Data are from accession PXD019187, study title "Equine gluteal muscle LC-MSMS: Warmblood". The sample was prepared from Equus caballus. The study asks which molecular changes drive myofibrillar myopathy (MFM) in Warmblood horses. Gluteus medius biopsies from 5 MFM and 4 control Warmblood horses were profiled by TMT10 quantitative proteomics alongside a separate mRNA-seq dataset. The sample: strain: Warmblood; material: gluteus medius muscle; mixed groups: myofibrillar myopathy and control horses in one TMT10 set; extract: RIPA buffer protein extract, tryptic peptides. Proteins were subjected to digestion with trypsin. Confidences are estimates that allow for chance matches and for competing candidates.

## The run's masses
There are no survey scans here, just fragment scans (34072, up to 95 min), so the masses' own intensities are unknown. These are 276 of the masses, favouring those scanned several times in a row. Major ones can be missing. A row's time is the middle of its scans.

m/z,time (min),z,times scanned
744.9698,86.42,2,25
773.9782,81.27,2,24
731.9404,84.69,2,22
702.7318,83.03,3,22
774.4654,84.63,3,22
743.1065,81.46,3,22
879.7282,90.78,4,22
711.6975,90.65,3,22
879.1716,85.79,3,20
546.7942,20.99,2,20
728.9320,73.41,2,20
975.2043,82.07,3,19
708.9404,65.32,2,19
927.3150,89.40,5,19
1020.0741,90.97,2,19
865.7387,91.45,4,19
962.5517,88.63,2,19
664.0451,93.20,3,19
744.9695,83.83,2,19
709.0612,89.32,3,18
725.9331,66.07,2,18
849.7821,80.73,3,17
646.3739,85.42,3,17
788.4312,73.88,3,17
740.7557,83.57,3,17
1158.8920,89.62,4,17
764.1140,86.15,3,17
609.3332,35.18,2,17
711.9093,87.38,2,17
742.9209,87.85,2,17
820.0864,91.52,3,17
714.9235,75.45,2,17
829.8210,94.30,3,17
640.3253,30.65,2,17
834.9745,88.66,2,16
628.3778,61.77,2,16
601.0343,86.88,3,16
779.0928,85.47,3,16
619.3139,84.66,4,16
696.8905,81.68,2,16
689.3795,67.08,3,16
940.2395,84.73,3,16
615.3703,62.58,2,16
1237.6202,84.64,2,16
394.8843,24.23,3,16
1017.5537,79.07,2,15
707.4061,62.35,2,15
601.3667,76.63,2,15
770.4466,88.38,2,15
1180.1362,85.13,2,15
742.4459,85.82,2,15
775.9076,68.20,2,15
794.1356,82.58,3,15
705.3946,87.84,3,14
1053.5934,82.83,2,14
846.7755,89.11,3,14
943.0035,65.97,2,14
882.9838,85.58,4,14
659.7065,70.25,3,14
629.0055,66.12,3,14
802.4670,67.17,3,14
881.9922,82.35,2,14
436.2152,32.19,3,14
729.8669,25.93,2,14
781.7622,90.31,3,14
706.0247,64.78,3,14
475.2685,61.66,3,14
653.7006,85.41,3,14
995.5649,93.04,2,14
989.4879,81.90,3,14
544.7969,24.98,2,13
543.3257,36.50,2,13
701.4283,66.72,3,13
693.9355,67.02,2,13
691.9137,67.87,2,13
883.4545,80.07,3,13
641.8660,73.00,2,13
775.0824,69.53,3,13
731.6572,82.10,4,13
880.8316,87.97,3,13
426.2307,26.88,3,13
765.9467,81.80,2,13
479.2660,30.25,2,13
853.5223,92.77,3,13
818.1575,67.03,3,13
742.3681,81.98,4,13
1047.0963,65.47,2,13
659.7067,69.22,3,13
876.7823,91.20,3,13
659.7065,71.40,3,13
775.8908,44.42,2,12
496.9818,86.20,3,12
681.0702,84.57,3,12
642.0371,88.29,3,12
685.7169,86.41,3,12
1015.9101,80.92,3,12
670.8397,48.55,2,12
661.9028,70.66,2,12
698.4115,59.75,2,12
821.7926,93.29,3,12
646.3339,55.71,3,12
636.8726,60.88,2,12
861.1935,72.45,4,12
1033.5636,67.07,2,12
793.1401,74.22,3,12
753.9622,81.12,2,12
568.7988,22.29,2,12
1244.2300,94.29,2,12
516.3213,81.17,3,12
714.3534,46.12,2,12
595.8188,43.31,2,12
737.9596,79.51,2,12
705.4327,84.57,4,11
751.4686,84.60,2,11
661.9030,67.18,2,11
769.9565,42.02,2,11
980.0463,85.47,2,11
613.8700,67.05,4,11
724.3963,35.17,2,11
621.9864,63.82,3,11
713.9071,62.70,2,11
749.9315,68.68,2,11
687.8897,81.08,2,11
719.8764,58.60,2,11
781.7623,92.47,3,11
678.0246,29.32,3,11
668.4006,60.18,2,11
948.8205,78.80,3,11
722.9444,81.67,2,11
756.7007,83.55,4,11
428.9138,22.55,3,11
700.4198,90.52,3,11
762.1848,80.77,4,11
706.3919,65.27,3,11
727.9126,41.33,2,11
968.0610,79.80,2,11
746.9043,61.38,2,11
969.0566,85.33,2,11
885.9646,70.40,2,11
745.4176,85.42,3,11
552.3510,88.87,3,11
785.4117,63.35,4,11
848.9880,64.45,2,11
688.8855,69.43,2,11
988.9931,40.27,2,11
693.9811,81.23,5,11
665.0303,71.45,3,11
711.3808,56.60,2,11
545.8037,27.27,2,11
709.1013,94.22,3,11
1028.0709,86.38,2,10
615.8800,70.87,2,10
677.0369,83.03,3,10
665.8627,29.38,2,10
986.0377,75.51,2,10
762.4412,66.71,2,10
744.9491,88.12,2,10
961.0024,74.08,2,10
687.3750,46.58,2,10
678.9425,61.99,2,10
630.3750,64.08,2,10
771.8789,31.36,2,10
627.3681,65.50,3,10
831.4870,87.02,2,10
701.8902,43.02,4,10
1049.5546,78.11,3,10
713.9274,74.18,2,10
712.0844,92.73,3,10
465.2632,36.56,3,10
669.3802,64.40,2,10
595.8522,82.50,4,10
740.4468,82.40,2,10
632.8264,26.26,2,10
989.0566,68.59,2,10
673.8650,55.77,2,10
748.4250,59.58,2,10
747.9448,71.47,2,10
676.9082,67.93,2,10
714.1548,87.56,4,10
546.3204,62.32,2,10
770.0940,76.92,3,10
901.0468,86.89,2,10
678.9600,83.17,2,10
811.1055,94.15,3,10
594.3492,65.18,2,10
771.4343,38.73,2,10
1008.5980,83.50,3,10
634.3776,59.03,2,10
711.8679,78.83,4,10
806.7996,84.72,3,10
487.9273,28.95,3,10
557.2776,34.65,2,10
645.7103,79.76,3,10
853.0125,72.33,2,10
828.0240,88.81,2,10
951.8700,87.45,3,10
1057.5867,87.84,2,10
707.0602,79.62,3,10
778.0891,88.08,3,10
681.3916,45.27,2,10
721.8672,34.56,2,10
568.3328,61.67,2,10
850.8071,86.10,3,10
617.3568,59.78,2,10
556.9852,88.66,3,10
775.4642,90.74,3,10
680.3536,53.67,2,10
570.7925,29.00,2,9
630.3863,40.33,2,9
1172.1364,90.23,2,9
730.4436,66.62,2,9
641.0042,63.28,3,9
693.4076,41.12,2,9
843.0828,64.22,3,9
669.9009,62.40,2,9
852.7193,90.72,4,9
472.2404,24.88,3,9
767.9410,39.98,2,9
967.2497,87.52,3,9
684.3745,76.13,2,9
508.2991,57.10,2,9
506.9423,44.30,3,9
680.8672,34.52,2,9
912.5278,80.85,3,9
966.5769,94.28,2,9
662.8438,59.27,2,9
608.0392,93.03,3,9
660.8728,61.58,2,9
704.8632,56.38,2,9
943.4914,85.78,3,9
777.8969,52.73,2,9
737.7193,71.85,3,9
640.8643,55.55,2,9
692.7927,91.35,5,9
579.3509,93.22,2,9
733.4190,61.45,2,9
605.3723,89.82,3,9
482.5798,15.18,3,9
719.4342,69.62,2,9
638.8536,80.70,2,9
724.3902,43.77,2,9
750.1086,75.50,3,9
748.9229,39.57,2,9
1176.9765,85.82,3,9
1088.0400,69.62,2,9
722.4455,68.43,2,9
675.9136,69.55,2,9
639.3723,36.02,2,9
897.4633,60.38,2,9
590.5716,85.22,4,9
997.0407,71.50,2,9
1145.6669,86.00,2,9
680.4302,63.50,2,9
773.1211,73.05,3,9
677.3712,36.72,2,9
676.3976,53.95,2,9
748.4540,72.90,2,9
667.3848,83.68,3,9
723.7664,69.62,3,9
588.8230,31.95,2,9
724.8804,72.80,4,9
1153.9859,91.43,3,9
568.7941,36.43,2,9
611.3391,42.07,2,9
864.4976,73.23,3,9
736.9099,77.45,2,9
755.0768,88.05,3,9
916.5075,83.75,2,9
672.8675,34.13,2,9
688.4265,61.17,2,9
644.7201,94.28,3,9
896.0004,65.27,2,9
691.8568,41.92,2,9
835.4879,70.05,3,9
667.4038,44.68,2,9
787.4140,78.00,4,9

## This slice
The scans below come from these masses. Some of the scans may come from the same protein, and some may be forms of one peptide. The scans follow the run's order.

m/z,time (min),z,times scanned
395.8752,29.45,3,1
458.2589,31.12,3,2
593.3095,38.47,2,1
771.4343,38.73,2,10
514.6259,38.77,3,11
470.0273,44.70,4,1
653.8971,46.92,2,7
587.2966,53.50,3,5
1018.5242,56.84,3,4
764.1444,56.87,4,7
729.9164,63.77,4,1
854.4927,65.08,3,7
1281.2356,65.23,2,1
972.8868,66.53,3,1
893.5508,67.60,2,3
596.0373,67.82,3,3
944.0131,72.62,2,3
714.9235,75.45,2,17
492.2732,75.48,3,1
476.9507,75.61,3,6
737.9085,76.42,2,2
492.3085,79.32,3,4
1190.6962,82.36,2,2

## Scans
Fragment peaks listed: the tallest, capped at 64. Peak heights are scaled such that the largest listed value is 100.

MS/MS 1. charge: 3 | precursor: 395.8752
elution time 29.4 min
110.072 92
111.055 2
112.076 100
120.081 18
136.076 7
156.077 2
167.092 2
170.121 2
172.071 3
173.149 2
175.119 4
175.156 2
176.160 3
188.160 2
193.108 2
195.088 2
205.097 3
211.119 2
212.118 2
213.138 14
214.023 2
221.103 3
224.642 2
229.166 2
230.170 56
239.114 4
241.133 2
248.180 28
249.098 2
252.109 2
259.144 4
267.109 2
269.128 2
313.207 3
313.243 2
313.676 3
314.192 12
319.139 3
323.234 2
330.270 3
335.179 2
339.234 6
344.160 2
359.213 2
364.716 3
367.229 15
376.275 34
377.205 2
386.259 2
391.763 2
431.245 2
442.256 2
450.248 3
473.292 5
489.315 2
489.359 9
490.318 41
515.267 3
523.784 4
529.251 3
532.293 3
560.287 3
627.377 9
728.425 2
Labelled peaks: 110.07: imm(H), 112.08: a(1), 120.08: imm(F), 172.07: internal GN, 205.10: internal FG, 211.12: internal TH-28, 221.10: internal TH-18, 230.17: tag ion, 239.11: internal TH, 252.11: internal HN, 259.14: a(2), 269.13: b(2)-18, 314.19: y(3)^2, 319.14: internal FGN, 344.16: b(3), 364.72: y(4)^2, 376.28: y(1), 450.25: y(6)^2, 473.29: y(2)-17, 490.32: y(2), 515.27: y(7)-17^2, 523.78: y(7)^2, 627.38: y(3), 728.43: y(4)
Sequence: [Acetyl]-PFGNTHNK[TMT6plex] 99%

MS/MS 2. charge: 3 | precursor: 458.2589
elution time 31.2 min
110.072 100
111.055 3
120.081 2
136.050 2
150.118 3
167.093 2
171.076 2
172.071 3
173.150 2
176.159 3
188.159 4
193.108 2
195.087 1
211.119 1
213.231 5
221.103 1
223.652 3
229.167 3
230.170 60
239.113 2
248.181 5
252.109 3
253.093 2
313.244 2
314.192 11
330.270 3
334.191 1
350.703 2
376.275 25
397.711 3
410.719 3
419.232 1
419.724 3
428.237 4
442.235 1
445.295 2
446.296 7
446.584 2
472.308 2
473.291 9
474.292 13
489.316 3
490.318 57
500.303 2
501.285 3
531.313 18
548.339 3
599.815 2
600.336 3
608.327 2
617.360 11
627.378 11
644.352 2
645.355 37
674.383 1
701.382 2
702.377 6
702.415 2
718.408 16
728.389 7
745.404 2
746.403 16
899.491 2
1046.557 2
Relative to scan 1, the neutral mass is about 187.15 Da heavier. Recurring here: that scan's y(1), y(2), y(3) and y(3)^2. Shifted by that mass: that scan's b(3) to 531.31.
Labelled peaks: 110.07: imm(H), 120.08: imm(F), 172.07: internal GN, 211.12: internal TH-28, 221.10: internal TH-18, 230.17: tag ion, 239.11: internal TH, 252.11: internal HN, 314.19: y(3)^2, 376.28: y(1), 442.24: b(6)^2, 446.30: a(2), 472.31: y(2)-18, 473.29: y(2)-17, 474.29: b(2), 490.32: y(2), 531.31: b(3), 617.36: a(4), 627.38: y(3), 645.36: b(4), 718.41: a(5), 728.39: b(5)-18, 746.40: b(5), 899.49: y(6), 1046.56: y(7)
Sequence: [TMT6plex]-PFGNTHNK[TMT6plex] 99%

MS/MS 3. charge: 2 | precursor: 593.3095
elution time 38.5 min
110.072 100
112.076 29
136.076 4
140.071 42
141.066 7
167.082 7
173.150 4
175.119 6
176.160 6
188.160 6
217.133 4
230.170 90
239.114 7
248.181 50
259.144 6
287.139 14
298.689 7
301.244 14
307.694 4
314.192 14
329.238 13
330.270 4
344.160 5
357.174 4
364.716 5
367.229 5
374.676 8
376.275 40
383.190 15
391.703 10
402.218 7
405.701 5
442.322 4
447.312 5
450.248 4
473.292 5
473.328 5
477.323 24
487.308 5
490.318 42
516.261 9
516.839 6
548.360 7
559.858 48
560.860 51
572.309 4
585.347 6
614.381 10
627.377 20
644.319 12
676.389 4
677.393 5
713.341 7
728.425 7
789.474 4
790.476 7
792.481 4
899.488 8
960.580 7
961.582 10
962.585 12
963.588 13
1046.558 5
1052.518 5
Same neutral mass as scan 1, in a different charge state, but 9 min later. Shared peaks include that scan's b(3), y(1), y(2), y(3), y(4), y(4)^2 and y(6)^2.
Labelled peaks: 110.07: imm(H), 112.08: a(1), 140.07: b(1), 230.17: tag ion, 259.14: a(2), 287.14: b(2), 344.16: b(3), 364.72: y(4)^2, 376.28: y(1), 450.25: y(6)^2, 473.29: y(2)-17, 490.32: y(2), 627.38: y(3), 728.43: y(4), 899.49: y(6), 1046.56: y(7)
Sequence: [Acetyl]-PFGNTHNK[TMT6plex] 99%

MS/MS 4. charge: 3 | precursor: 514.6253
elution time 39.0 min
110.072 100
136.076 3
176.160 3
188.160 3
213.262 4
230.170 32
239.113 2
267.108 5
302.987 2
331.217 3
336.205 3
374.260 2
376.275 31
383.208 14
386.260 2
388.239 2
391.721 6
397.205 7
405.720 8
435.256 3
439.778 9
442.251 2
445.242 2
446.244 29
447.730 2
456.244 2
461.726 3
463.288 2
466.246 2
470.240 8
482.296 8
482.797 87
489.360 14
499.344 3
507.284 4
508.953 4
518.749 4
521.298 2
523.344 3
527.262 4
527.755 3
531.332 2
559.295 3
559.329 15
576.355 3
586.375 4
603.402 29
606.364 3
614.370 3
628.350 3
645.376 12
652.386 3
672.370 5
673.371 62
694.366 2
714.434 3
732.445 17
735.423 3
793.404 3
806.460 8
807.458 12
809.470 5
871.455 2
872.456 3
Labelled peaks: 110.07: imm(H), 230.17: tag ion, 239.11: internal HE-28, 267.11: internal HE, 331.22: b(1), 376.28: y(1), 397.21: b(5)-17^2, 405.72: b(5)^2, 435.26: y(5)^2, 446.24: b(2), 461.73: b(6)-17^2, 470.24: b(6)^2, 489.36: y(2), 508.95: precursor-17^3, 518.75: b(7)-17^2, 527.26: b(7)^2, 531.33: a(3), 559.33: b(3), 586.38: y(3)-17, 603.40: y(3), 645.38: a(4), 673.37: b(4), 714.43: y(4)-18, 732.45: y(4), 793.40: b(5)-17
Sequence: [TMT6plex]-TDLNHENLK[TMT6plex] 99%

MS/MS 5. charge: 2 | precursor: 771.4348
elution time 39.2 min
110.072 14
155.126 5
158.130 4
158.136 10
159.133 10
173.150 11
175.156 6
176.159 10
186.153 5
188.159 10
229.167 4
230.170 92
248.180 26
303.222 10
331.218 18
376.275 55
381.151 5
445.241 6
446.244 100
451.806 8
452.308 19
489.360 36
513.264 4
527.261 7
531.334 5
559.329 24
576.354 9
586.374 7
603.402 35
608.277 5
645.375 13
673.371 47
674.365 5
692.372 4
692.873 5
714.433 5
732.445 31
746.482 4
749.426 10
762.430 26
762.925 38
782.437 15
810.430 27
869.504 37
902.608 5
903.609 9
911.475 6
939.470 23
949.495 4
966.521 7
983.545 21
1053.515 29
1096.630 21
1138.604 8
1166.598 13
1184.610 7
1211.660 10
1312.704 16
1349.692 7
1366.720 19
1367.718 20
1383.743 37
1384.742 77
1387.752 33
Same neutral mass as scan 4, in a different charge state and at about the same time. The peaks in common include scan 4's b(2), b(3), b(4), b(7)^2, y(1), y(2), y(3) and y(4).
Labelled peaks: 110.07: imm(H), 230.17: tag ion, 303.22: a(1), 331.22: b(1), 376.28: y(1), 381.15: internal NHE, 446.24: b(2), 489.36: y(2), 527.26: b(7)^2, 531.33: a(3), 559.33: b(3), 586.37: y(3)-17, 603.40: y(3), 645.38: a(4), 673.37: b(4), 714.43: y(4)-18, 732.45: y(4), 762.43: precursor-18^2, 762.93: precursor-17^2, 782.44: a(5), 810.43: b(5), 869.50: y(5), 911.48: a(6), 939.47: b(6), 966.52: y(6)-17, 983.55: y(6), 1053.52: b(7), 1096.63: y(7), 1138.60: a(8), 1166.60: b(8), 1211.66: y(8)
Sequence: [TMT6plex]-TDLNHENLK[TMT6plex] 99%

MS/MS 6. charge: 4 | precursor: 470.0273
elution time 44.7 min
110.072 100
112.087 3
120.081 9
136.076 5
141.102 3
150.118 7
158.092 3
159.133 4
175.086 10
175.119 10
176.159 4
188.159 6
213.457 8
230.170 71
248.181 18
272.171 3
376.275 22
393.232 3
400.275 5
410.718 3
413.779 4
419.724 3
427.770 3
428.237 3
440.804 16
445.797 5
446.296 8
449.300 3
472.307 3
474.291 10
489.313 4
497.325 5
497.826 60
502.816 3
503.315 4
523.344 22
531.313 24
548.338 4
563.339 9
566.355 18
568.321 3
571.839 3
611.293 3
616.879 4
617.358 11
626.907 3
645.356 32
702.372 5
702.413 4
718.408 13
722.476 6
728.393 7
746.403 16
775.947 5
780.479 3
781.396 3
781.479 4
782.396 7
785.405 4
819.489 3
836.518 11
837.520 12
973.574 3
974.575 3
Against scan 2, the neutral mass is about 504.33 Da heavier. The peaks in common include that scan's b(2), b(3), b(4), b(5) and y(1). Shifted by that mass, divided by the ion's charge: scan 2's y(3)^2 to 566.36 (y(5)^2 here).
Labelled peaks: 110.07: imm(H), 120.08: imm(F), 230.17: tag ion, 376.28: y(1), 440.80: y(3)^2, 446.30: a(2), 472.31: internal NK[TMT6plex], 474.29: b(2), 489.31: y(4)-17^2, 497.83: y(4)^2, 503.32: a(3), 523.34: y(2), 531.31: b(3), 566.36: y(5)^2, 616.88: y(6)^2, 617.36: a(4), 645.36: b(4), 702.41: y(8)^2, 718.41: a(5), 728.39: b(5)-18, 746.40: b(5), 775.95: y(9)^2
Sequence: [TMT6plex]-PFGNTHNK[TMT6plex]FK[TMT6plex] 99%

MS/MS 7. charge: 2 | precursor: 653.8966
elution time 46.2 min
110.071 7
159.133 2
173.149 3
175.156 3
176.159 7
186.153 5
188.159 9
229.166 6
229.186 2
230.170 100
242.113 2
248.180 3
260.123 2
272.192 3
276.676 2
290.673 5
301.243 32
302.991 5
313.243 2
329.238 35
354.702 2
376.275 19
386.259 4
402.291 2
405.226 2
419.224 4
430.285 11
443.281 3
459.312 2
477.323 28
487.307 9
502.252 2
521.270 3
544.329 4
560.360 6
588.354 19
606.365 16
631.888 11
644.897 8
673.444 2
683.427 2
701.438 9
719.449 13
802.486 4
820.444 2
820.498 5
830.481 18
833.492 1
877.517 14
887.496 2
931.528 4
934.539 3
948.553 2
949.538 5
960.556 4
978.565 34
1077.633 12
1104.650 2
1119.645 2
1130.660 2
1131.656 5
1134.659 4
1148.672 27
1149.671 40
Labelled peaks: 230.17: tag ion, 242.11: internal TGT-18, 260.12: internal TGT, 301.24: a(1), 329.24: b(1), 376.28: y(1), 402.29: a(2), 430.29: b(2), 459.31: a(3), 477.32: y(2), 487.31: b(3), 560.36: a(4), 588.35: b(4), 606.37: y(3), 644.90: precursor-18^2, 673.44: a(5), 683.43: b(5)-18, 701.44: b(5), 719.45: y(4), 802.49: y(5)-18, 820.50: y(5), 830.48: b(6), 877.52: y(6), 931.53: b(7), 960.56: y(7)-18, 978.57: y(7)
Sequence: [TMT6plex]-VTGTLETK[TMT6plex] 99%

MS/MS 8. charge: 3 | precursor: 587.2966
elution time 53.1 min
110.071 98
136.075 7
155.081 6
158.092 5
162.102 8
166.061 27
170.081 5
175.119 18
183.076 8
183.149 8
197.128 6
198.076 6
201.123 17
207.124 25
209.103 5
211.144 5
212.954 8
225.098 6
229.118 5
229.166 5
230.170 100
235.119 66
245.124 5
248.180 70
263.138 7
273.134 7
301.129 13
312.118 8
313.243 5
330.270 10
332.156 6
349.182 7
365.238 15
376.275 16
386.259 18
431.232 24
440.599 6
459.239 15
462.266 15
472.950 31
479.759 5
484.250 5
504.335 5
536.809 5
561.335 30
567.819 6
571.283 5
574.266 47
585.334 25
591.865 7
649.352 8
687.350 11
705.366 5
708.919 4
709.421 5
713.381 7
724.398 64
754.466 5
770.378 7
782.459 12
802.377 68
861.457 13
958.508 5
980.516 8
Labelled peaks: 110.07: imm(H), 136.08: imm(Y), 158.09: y(1)-17, 175.12: y(1), 201.12: internal LS, 207.12: internal PH-28, 229.12: internal DL, 230.17: tag ion, 235.12: internal PH, 245.12: y(2)-17, 263.14: internal YV, 273.13: internal HY-28, 301.13: internal HY, 332.16: y(3)-17, 349.18: y(3), 431.23: y(7)^2, 459.24: b(3), 462.27: y(4), 479.76: y(8)^2, 561.34: y(5), 574.27: b(4), 687.35: b(5), 724.40: y(6), 802.38: b(6), 861.46: y(7), 958.51: y(8)
Sequence: [TMT6plex]-GGDDLDPHYVLSSR 99%

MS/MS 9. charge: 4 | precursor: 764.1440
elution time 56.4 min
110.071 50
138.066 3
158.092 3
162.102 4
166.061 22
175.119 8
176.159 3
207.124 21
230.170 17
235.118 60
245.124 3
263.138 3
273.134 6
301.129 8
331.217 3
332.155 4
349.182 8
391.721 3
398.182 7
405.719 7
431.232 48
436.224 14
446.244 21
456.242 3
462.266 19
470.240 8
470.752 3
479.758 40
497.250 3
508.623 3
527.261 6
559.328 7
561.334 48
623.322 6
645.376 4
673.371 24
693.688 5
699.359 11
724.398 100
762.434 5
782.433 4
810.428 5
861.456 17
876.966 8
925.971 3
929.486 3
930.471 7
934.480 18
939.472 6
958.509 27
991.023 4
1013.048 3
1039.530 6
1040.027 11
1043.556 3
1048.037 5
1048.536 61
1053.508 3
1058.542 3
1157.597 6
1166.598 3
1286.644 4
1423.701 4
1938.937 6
Compared with scan 8, the neutral mass is about 1293.68 Da heavier. The peaks in common include scan 8's y(3), y(4), y(5), y(6), y(7), y(7)^2, y(8) and y(8)^2.
Labelled peaks: 110.07: imm(H), 158.09: y(1)-17, 175.12: y(1), 207.12: internal PH-28, 230.17: tag ion, 235.12: internal PH, 245.12: y(2)-17, 263.14: internal YV, 273.13: internal HY-28, 301.13: internal HY, 331.22: b(1), 332.16: y(3)-17, 349.18: y(3), 398.18: internal PHY, 405.72: b(5)^2, 431.23: y(7)^2, 446.24: b(2), 462.27: y(4), 470.24: b(6)^2, 470.75: y(8)-18^2, 479.76: y(8)^2, 497.25: internal PHYV, 508.62: b(9)^3, 527.26: b(7)^2, 559.33: b(3), 561.33: y(5), 623.32: b(13)^3, 645.38: a(4), 673.37: b(4), 699.36: b(15)^3, 724.40: y(6), 762.43: b(9)^2, 782.43: b(10)-17^2, 810.43: b(5), 861.46: y(7), 876.97: b(12)^2, 925.97: b(13)-17^2, 934.48: b(13)^2, 939.47: b(6), 958.51: y(8), 991.02: b(14)^2, 1039.53: b(15)-18^2, 1040.03: b(15)-17^2, 1048.54: b(15)^2, 1053.51: b(7), 1166.60: b(8)
Sequence: [TMT6plex]-TDLNHENLK[TMT6plex]GGDDLDPHYVLSSR 99%

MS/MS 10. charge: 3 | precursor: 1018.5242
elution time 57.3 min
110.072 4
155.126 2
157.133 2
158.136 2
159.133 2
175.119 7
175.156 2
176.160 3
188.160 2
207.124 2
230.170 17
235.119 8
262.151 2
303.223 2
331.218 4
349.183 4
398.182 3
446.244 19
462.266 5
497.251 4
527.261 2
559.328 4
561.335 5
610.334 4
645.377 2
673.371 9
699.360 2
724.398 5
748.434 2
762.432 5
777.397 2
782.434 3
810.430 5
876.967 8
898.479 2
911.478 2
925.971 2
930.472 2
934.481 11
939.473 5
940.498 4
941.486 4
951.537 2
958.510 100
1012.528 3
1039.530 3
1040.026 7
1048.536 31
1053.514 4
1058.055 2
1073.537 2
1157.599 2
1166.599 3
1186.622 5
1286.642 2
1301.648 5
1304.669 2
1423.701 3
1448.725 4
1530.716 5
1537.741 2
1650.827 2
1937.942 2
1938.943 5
The same neutral mass as scan 9, at another charge. Recurring here: scan 9's b(13)^2, b(15)^2, y(1), y(3), y(4), y(5), y(6) and y(8).
Labelled peaks: 110.07: imm(H), 175.12: y(1), 207.12: internal PH-28, 230.17: tag ion, 235.12: internal PH, 262.15: y(2), 303.22: a(1), 331.22: b(1), 349.18: y(3), 398.18: internal PHY, 446.24: b(2), 462.27: y(4), 497.25: internal PHYV, 527.26: b(7)^2, 559.33: b(3), 561.34: y(5), 610.33: internal PHYVL, 645.38: a(4), 673.37: b(4), 724.40: y(6), 762.43: b(9)^2, 782.43: b(10)-17^2, 810.43: b(5), 876.97: b(12)^2, 911.48: a(6), 925.97: b(13)-17^2, 934.48: b(13)^2, 939.47: b(6), 940.50: y(8)-18, 941.49: y(8)-17, 958.51: y(8), 1012.53: precursor-18^3, 1039.53: b(15)-18^2, 1040.03: b(15)-17^2, 1048.54: b(15)^2, 1053.51: b(7), 1058.06: y(17)^2, 1073.54: y(9), 1166.60: b(8), 1186.62: y(10), 1301.65: y(11), 1304.67: y(21)^2, 1530.72: y(14)
Sequence: [TMT6plex]-TDLNHENLK[TMT6plex]GGDDLDPHYVLSSR 99%

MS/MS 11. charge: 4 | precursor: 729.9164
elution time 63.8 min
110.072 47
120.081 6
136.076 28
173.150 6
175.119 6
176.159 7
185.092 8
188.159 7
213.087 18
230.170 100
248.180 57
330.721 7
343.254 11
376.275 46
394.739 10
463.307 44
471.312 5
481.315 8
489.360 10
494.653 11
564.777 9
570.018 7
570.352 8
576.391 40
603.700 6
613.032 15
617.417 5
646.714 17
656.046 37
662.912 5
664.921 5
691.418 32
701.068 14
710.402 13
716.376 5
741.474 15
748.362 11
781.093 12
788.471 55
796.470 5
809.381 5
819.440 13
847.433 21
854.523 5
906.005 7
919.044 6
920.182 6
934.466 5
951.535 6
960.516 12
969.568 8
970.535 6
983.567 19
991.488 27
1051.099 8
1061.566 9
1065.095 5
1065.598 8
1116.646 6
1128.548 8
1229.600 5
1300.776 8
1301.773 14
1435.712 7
Labelled peaks: 120.08: imm(F), 136.08: imm(Y), 185.09: internal PD-28, 213.09: internal PD, 230.17: tag ion, 376.28: y(1), 394.74: y(5)^2, 463.31: y(2), 481.32: b(4)^2, 494.65: b(6)^3, 570.02: b(8)^3, 570.35: b(8)^3 isotope, 576.39: y(3), 613.03: b(9)^3, 656.05: b(10)^3, 691.42: y(4), 710.40: b(11)^3, 741.47: b(6)^2, 781.09: b(13)^3, 788.47: y(5), 854.52: b(8)^2, 919.04: b(9)^2, 951.54: y(6), 983.57: b(10)^2, 1065.10: b(11)^2, 1065.60: b(11)^2 isotope, 1435.71: y(10)
Sequence: [TMT6plex]-FK[TMT6plex]LNYK[TMT6plex]PEEEYPDLSK[TMT6plex] 99%

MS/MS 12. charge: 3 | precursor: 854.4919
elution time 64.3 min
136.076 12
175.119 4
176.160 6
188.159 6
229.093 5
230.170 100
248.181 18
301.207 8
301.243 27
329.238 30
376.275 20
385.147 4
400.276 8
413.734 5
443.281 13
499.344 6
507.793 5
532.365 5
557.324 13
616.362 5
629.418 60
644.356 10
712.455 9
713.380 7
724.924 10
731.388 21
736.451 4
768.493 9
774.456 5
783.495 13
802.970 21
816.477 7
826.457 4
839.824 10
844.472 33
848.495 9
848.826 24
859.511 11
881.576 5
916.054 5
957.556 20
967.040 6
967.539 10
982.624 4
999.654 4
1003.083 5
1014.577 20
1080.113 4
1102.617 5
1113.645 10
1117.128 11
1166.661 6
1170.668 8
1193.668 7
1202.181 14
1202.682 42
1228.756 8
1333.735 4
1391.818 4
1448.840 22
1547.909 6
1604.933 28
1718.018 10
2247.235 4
Labelled peaks: 136.08: imm(Y), 229.09: internal NN, 230.17: tag ion, 301.24: a(1), 329.24: b(1), 376.28: y(1), 443.28: b(2), 532.37: y(3), 557.32: b(3), 616.36: a(4), 629.42: y(4), 644.36: b(4), 713.38: b(5)-18, 724.92: y(11)^2, 731.39: b(5), 768.49: y(5)-17, 774.46: y(12)^2, 802.97: y(13)^2, 816.48: a(6), 826.46: b(6)-18, 844.47: b(6), 848.50: precursor-18^3, 848.83: precursor-17^3, 859.51: y(14)^2, 881.58: y(6)-17, 916.05: y(15)^2, 957.56: b(7), 967.04: b(16)^2, 967.54: b(16)^2 isotope, 982.62: y(7)-17, 999.65: y(7), 1003.08: y(17)^2, 1014.58: b(8), 1113.65: b(9), 1117.13: y(19)^2, 1170.67: b(10), 1228.76: y(9), 1333.74: b(11), 1391.82: y(10), 1448.84: y(11), 1547.91: y(12), 1604.93: y(13), 1718.02: y(14)
Sequence: [TMT6plex]-VNNSSLIGVGYTQTLRPGVK[TMT6plex] 99%

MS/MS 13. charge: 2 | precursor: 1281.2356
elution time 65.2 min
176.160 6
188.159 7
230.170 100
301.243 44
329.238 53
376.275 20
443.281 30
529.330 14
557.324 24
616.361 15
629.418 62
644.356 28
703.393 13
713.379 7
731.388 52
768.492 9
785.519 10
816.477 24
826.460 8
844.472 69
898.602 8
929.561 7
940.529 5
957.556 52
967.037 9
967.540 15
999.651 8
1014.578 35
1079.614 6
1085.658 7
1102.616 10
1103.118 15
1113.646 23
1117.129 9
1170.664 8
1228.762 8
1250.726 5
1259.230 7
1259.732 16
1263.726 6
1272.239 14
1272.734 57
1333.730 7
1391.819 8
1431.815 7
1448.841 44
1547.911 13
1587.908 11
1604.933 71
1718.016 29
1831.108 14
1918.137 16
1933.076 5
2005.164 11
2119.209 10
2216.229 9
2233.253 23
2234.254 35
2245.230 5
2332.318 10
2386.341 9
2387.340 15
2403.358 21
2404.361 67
Same neutral mass as scan 12, at another charge. Shared peaks include that scan's y(7), y(9), y(10), y(11), y(12), y(13), y(14) and y(19)^2.
Labelled peaks: 230.17: tag ion, 301.24: a(1), 329.24: b(1), 376.28: y(1), 443.28: b(2), 529.33: a(3), 557.32: b(3), 616.36: a(4), 629.42: y(4), 644.36: b(4), 703.39: a(5), 713.38: b(5)-18, 731.39: b(5), 768.49: y(5)-17, 785.52: y(5), 816.48: a(6), 826.46: b(6)-18, 844.47: b(6), 898.60: y(6), 929.56: a(7), 940.53: b(7)-17, 957.56: b(7), 967.04: b(16)^2, 967.54: b(16)^2 isotope, 999.65: y(7), 1014.58: b(8), 1085.66: a(9), 1113.65: b(9), 1117.13: y(19)^2, 1170.66: b(10), 1228.76: y(9), 1272.24: precursor-18^2, 1272.73: precursor-17^2, 1333.73: b(11), 1391.82: y(10), 1431.82: y(11)-17, 1448.84: y(11), 1547.91: y(12), 1587.91: y(13)-17, 1604.93: y(13), 1718.02: y(14), 1831.11: y(15), 1918.14: y(16), 1933.08: b(16), 2005.16: y(17), 2119.21: y(18), 2216.23: y(19)-17, 2233.25: y(19), 2234.25: y(19) isotope
Sequence: [TMT6plex]-VNNSSLIGVGYTQTLRPGVK[TMT6plex] 99%

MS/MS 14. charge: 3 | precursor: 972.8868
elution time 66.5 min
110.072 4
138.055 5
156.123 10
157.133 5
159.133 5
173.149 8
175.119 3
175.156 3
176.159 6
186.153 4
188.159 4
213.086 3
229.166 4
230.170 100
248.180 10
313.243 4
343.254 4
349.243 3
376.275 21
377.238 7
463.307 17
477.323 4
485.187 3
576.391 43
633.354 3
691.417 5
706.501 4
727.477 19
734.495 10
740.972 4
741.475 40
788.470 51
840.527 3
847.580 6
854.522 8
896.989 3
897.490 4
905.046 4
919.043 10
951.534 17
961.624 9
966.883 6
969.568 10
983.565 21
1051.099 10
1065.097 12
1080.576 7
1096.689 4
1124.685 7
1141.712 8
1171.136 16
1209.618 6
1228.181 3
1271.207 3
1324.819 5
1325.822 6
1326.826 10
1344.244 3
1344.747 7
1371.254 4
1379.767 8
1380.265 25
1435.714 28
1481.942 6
The same neutral mass as scan 11, in a different charge state, but 3 min later. Shared peaks include that scan's b(11)^2, y(1), y(2), y(3), y(4), y(5), y(6) and y(10).
Labelled peaks: 213.09: internal PD, 230.17: tag ion, 349.24: a(1), 376.28: y(1), 377.24: b(1), 463.31: y(2), 485.19: internal PEEE, 576.39: y(3), 691.42: y(4), 706.50: a(2), 734.50: b(2), 741.48: b(6)^2, 788.47: y(5), 847.58: b(3), 854.52: b(8)^2, 896.99: y(11)^2, 897.49: y(11)^2 isotope, 919.04: b(9)^2, 951.53: y(6), 961.62: b(4), 966.88: precursor-18^3, 983.57: b(10)^2, 1065.10: b(11)^2, 1080.58: y(7), 1096.69: a(5), 1124.69: b(5), 1171.14: b(13)^2, 1209.62: y(8), 1435.71: y(10), 1481.94: b(6)
Sequence: [TMT6plex]-FK[TMT6plex]LNYK[TMT6plex]PEEEYPDLSK[TMT6plex] 99%

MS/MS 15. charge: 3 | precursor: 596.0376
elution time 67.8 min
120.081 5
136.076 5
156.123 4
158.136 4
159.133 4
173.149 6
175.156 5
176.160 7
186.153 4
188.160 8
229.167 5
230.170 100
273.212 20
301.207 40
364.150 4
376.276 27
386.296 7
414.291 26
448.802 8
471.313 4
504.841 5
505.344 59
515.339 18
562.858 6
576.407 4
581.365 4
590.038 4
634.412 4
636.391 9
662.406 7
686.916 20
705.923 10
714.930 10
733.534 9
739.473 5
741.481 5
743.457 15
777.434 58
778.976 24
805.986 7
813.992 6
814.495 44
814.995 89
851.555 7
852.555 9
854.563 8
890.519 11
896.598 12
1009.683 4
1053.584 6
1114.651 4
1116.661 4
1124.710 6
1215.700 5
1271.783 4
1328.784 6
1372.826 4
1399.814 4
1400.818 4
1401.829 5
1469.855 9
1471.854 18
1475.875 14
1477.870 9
Labelled peaks: 120.08: imm(F), 136.08: imm(Y), 230.17: tag ion, 273.21: a(1), 301.21: b(1), 364.15: internal TFD, 376.28: y(1), 386.30: a(2), 414.29: b(2), 448.80: y(3)^2, 505.34: y(4)^2, 515.34: b(3), 562.86: y(5)^2, 590.04: precursor-18^3, 634.41: a(4), 636.39: y(6)^2, 662.41: b(4), 686.92: y(7)^2, 705.92: b(8)^2, 733.53: y(2), 743.46: y(8)^2, 777.43: b(5), 890.52: b(6), 896.60: y(3), 1009.68: y(4), 1053.58: b(7), 1124.71: y(5), 1271.78: y(6), 1372.83: y(7)
Sequence: [TMT6plex]-ALTFDIYK[TMT6plex]K[TMT6plex] 99%

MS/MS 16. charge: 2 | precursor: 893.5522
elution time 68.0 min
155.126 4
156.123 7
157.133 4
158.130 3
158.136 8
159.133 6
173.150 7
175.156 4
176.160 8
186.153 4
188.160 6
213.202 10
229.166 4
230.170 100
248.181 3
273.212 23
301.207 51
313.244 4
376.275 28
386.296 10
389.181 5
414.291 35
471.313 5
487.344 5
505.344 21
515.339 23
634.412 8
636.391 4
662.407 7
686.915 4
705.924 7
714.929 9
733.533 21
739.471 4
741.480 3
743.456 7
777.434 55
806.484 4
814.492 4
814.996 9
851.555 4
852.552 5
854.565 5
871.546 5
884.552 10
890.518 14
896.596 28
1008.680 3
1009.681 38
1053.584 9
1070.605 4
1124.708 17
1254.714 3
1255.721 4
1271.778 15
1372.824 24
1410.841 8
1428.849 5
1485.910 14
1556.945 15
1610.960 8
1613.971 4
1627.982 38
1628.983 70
The same neutral mass as scan 15, in a different charge state and at about the same time. Shared peaks include that scan's y(4), y(4)^2, y(5), y(6), y(6)^2, y(7), y(7)^2 and y(8)^2.
Labelled peaks: 230.17: tag ion, 273.21: a(1), 301.21: b(1), 376.28: y(1), 386.30: a(2), 414.29: b(2), 487.34: a(3), 505.34: y(4)^2, 515.34: b(3), 634.41: a(4), 636.39: y(6)^2, 662.41: b(4), 686.92: y(7)^2, 705.92: b(8)^2, 733.53: y(2), 743.46: y(8)^2, 777.43: b(5), 884.55: precursor-18^2, 890.52: b(6), 896.60: y(3), 1009.68: y(4), 1053.58: b(7), 1124.71: y(5), 1271.78: y(6), 1372.82: y(7), 1410.84: b(8), 1485.91: y(8)
Sequence: [TMT6plex]-ALTFDIYK[TMT6plex]K[TMT6plex] 99%

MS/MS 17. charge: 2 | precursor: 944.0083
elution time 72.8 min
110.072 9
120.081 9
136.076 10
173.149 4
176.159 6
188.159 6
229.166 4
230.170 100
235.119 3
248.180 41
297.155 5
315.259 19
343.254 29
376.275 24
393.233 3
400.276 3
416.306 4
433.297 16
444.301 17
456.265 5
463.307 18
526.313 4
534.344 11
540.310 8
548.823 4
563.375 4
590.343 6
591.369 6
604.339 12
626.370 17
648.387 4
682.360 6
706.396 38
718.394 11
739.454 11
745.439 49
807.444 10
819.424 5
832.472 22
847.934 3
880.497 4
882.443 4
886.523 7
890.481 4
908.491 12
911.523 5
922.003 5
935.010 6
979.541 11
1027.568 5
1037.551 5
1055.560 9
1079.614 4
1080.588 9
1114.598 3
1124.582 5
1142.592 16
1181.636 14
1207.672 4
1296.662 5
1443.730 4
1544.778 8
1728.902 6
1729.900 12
Labelled peaks: 120.08: imm(F), 230.17: tag ion, 315.26: a(1), 343.25: b(1), 376.28: y(1), 416.31: a(2), 433.30: y(2), 444.30: b(2), 534.34: y(3), 563.38: a(3), 591.37: b(3), 648.39: y(4), 706.40: b(4), 745.44: y(5), 807.44: b(5), 832.47: y(6), 880.50: a(6), 890.48: b(6)-18, 908.49: b(6), 935.01: precursor-18^2, 979.54: y(7), 1027.57: a(7), 1037.55: b(7)-18, 1055.56: b(7), 1080.59: y(8), 1114.60: a(8), 1124.58: b(8)-18, 1142.59: b(8), 1181.64: y(9), 1296.66: y(10), 1443.73: y(11), 1544.78: y(12)
Sequence: [TMT6plex]-LTFDTTFSPNTGK[TMT6plex] 99%

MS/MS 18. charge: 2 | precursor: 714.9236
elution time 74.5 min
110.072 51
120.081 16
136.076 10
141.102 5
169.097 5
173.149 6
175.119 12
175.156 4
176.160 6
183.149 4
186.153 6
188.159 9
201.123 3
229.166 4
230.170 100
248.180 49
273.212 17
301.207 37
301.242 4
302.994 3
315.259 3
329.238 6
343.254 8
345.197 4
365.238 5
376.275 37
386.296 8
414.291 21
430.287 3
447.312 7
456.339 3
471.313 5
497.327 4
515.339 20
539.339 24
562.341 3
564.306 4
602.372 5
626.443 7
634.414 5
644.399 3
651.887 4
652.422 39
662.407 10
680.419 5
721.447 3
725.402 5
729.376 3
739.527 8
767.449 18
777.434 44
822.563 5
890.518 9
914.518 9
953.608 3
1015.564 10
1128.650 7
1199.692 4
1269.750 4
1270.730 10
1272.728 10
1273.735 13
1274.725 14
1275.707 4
Against scan 16, this peptide measures about 357.26 Da lighter. The peaks in common include that scan's b(1), b(2), b(3), b(4), b(5), b(6) and y(1). Shifted by that mass: scan 16's y(3) to 539.34 (y(2) here), y(4) to 652.42 (y(3) here), y(5) to 767.45 (y(4) here), y(6) to 914.52 (y(5) here), y(7) to 1015.56 (y(6) here).
Labelled peaks: 120.08: imm(F), 136.08: imm(Y), 230.17: tag ion, 273.21: a(1), 301.21: b(1), 376.28: y(1), 386.30: a(2), 414.29: b(2), 497.33: b(3)-18, 515.34: b(3), 539.34: y(2), 634.41: y(3)-18, 644.40: b(4)-18, 652.42: y(3), 662.41: b(4), 767.45: y(4), 777.43: b(5), 890.52: b(6), 914.52: y(5), 1015.56: y(6), 1128.65: y(7)
Sequence: [TMT6plex]-ALTFDIYK[TMT6plex] 99%
Probable second peptide in the scan: [TMT6plex]-LILGLM[Oxidation]MPPAHYDAK[TMT6plex], charge 3, m/z 715.40; its peaks: 447.31: y(2), 456.34: b(2), 562.34: y(3), 626.44: b(4), 725.40: y(4), 739.53: b(5)

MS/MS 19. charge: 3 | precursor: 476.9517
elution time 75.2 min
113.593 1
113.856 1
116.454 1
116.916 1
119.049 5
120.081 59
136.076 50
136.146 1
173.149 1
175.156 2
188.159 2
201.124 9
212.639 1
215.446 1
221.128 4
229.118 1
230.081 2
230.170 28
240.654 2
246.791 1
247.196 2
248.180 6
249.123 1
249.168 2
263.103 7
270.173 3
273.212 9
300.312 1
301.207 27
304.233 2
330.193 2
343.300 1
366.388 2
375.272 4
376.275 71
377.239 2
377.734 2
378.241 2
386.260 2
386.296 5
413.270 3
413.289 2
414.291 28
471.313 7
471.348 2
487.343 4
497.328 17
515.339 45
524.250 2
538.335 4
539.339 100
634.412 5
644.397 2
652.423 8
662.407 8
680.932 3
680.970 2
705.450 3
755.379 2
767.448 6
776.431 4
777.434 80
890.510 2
The same neutral mass as scan 18, at another charge. Recurring here: scan 18's b(3), b(4), b(5), b(6), y(1), y(2), y(3) and y(4).
Labelled peaks: 120.08: imm(F), 136.08: imm(Y), 201.12: internal DI-28, 221.13: internal TF-28, 229.12: internal DI, 230.17: tag ion, 249.12: internal TF, 263.10: internal FD, 270.17: y(2)^2, 273.21: a(1), 301.21: b(1), 376.28: y(1), 386.30: a(2), 414.29: b(2), 487.34: a(3), 497.33: b(3)-18, 515.34: b(3), 539.34: y(2), 634.41: y(3)-18, 644.40: b(4)-18, 652.42: y(3), 662.41: b(4), 767.45: y(4), 777.43: b(5), 890.51: b(6)
Sequence: [TMT6plex]-ALTFDIYK[TMT6plex] 99%

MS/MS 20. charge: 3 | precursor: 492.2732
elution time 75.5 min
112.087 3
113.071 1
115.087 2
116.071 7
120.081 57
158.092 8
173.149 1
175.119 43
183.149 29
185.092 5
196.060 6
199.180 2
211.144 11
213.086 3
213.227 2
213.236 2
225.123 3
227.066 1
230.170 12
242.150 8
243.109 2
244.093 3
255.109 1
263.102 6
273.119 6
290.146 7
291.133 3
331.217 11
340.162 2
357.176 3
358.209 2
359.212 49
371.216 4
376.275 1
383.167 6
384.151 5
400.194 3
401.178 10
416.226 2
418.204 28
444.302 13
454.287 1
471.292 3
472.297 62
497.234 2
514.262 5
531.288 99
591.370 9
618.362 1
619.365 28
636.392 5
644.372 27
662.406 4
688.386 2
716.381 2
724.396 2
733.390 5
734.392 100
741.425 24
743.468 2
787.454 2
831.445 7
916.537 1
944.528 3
Labelled peaks: 112.09: imm(R-17), 120.08: imm(F), 158.09: y(1)-17, 175.12: y(1), 183.15: internal PI-28, 185.09: internal DP-28, 211.14: internal PI, 213.09: internal DP, 230.17: tag ion, 242.15: internal IQ, 244.09: internal QD, 263.10: internal FD, 273.12: y(2)-17, 290.15: y(2), 331.22: a(1), 357.18: internal IQD, 359.21: b(1), 371.22: y(6)^2, 400.19: y(3)-18, 401.18: y(3)-17, 418.20: y(3), 444.30: a(2), 454.29: b(2)-18, 472.30: b(2), 514.26: y(4)-17, 531.29: y(4), 591.37: a(3), 619.37: b(3), 644.37: y(5), 716.38: b(4)-18, 724.40: y(6)-17, 734.39: b(4), 741.43: y(6), 831.45: b(5), 916.54: a(6), 944.53: b(6)
Sequence: [TMT6plex]-ELFDPIIQDR 99%

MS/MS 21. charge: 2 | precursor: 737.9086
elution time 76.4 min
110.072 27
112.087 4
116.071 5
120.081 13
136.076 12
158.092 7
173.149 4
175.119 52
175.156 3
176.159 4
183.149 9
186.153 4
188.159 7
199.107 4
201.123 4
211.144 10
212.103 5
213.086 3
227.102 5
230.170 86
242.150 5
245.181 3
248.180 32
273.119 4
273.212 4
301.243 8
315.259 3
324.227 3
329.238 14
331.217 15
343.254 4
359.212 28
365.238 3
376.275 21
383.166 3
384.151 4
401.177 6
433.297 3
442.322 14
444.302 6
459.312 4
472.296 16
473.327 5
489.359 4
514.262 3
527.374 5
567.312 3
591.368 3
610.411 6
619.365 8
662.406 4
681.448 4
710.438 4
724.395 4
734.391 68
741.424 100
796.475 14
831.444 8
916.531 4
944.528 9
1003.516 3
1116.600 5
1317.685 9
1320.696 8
Same neutral mass as scan 20, in a different charge state. The peaks in common include scan 20's b(1), b(2), b(3), b(4), b(5), b(6), y(1) and y(6).
Labelled peaks: 112.09: imm(R-17), 120.08: imm(F), 158.09: y(1)-17, 175.12: y(1), 183.15: internal PI-28, 211.14: internal PI, 213.09: internal DP, 230.17: tag ion, 242.15: internal IQ, 273.12: y(2)-17, 324.23: internal PII, 331.22: a(1), 359.21: b(1), 401.18: y(3)-17, 444.30: a(2), 472.30: b(2), 514.26: y(4)-17, 567.31: internal PIIQD, 591.37: a(3), 619.37: b(3), 724.40: y(6)-17, 734.39: b(4), 741.42: y(6), 831.44: b(5), 916.53: a(6), 944.53: b(6), 1003.52: y(8), 1116.60: y(9)
Sequence: [TMT6plex]-ELFDPIIQDR 99%

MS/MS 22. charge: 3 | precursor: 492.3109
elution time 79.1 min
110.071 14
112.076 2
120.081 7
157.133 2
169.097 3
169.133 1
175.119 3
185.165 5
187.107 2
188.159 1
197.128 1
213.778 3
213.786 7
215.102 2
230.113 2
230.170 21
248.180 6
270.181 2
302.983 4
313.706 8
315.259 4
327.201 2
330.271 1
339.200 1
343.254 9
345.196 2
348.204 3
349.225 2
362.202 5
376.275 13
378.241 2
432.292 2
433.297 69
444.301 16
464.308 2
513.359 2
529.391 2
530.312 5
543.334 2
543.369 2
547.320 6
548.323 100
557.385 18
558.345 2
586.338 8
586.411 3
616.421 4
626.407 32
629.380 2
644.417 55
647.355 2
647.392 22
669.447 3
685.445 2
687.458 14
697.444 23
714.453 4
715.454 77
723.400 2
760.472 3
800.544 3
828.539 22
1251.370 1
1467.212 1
Labelled peaks: 187.11: internal VD-28, 215.10: internal VD, 230.17: tag ion, 315.26: a(1), 343.25: b(1), 376.28: y(1), 433.30: y(2), 444.30: b(2), 529.39: a(3), 530.31: y(3)-18, 548.32: y(3), 557.39: b(3), 616.42: a(4), 626.41: b(4)-18, 629.38: y(4)-18, 644.42: b(4), 647.39: y(4), 687.46: a(5), 697.44: b(5)-18, 715.45: b(5), 760.47: y(5), 800.54: a(6), 828.54: b(6)
Sequence: [TMT6plex]-LTLSALVDGK[TMT6plex] 99%

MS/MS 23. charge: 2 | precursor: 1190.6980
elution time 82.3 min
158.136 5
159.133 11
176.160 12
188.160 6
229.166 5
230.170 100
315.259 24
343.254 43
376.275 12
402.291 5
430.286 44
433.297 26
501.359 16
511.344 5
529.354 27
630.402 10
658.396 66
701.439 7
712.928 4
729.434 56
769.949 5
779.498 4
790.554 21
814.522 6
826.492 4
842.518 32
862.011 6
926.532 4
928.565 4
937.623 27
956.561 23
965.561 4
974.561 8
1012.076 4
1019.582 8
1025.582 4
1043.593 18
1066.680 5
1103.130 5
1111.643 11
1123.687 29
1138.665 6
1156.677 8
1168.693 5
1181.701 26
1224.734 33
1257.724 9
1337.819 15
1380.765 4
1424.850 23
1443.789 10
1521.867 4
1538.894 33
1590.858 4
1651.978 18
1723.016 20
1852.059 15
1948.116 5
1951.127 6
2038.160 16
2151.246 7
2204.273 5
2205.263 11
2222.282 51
Labelled peaks: 230.17: tag ion, 315.26: a(1), 343.25: b(1), 376.28: y(1), 402.29: a(2), 430.29: b(2), 433.30: y(2), 501.36: a(3), 511.34: b(3)-18, 529.35: b(3), 630.40: a(4), 658.40: b(4), 701.44: a(5), 712.93: y(9)^2, 729.43: b(5), 769.95: y(10)^2, 790.55: y(3), 814.52: a(6), 826.49: y(11)^2, 842.52: b(6), 862.01: y(12)^2, 926.53: y(13)^2, 928.57: a(7), 937.62: y(4), 956.56: b(7), 965.56: b(14)-18^2, 974.56: b(14)^2, 1019.58: y(15)^2, 1025.58: b(8)-18, 1043.59: b(8), 1123.69: y(6), 1138.67: b(9)-18, 1156.68: b(9), 1181.70: precursor-18^2, 1224.73: y(7), 1257.72: b(10), 1337.82: y(8), 1424.85: y(9), 1443.79: b(12), 1521.87: y(10)-17, 1538.89: y(10), 1590.86: b(13), 1651.98: y(11), 1723.02: y(12), 1852.06: y(13), 1948.12: b(14), 1951.13: y(14), 2038.16: y(15)
Sequence: [TMT6plex]-LSVEALNSLTGEFK[TMT6plex]GK[TMT6plex] 99%

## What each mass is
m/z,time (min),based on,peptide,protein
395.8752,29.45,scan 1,[Acetyl]-PFGNTHNK[TMT6plex],CKM
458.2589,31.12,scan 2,[TMT6plex]-PFGNTHNK[TMT6plex],CKM
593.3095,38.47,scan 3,[Acetyl]-PFGNTHNK[TMT6plex],CKM
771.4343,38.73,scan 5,[TMT6plex]-TDLNHENLK[TMT6plex],CKM
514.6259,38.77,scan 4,[TMT6plex]-TDLNHENLK[TMT6plex],CKM
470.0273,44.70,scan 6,[TMT6plex]-PFGNTHNK[TMT6plex]FK[TMT6plex],CKM
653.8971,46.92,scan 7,[TMT6plex]-VTGTLETK[TMT6plex],VDAC2
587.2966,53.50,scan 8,[TMT6plex]-GGDDLDPHYVLSSR,CKM
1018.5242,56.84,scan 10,[TMT6plex]-TDLNHENLK[TMT6plex]GGDDLDPHYVLSSR,CKM
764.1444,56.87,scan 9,[TMT6plex]-TDLNHENLK[TMT6plex]GGDDLDPHYVLSSR,CKM
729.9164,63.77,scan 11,[TMT6plex]-FK[TMT6plex]LNYK[TMT6plex]PEEEYPDLSK[TMT6plex],CKM
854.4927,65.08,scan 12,[TMT6plex]-VNNSSLIGVGYTQTLRPGVK[TMT6plex],VDAC2
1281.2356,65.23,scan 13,[TMT6plex]-VNNSSLIGVGYTQTLRPGVK[TMT6plex],VDAC2
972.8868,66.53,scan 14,[TMT6plex]-FK[TMT6plex]LNYK[TMT6plex]PEEEYPDLSK[TMT6plex],CKM
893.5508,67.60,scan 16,[TMT6plex]-ALTFDIYK[TMT6plex]K[TMT6plex],CKM
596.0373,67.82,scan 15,[TMT6plex]-ALTFDIYK[TMT6plex]K[TMT6plex],CKM
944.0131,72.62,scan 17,[TMT6plex]-LTFDTTFSPNTGK[TMT6plex],VDAC2
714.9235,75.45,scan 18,[TMT6plex]-ALTFDIYK[TMT6plex],CKM
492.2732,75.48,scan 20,[TMT6plex]-ELFDPIIQDR,CKM
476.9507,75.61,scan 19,[TMT6plex]-ALTFDIYK[TMT6plex],CKM
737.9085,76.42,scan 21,[TMT6plex]-ELFDPIIQDR,CKM
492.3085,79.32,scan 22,[TMT6plex]-LTLSALVDGK[TMT6plex],VDAC2
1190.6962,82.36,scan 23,[TMT6plex]-LSVEALNSLTGEFK[TMT6plex]GK[TMT6plex],CKM

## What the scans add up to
- Scans 1, 2, 3, 4, 5, 6, 8, 9, 10, 11, 14, 15, 16, 18, 19, 20, 21 and 23: 10 peptides of Creatine kinase M-type (CKM, F7BR99). These scans cover residues 2-25, 33-41, 87-96, 108-130 and 157-172 of its 381 residues.
- Scans 7, 12, 13, 17 and 22: 4 peptides of Non-selective voltage-gated ion channel VDAC2 (VDAC2, A0A9L0STX8). These scans cover residues 45-52, 88-100 and 228-257 of its 274 residues.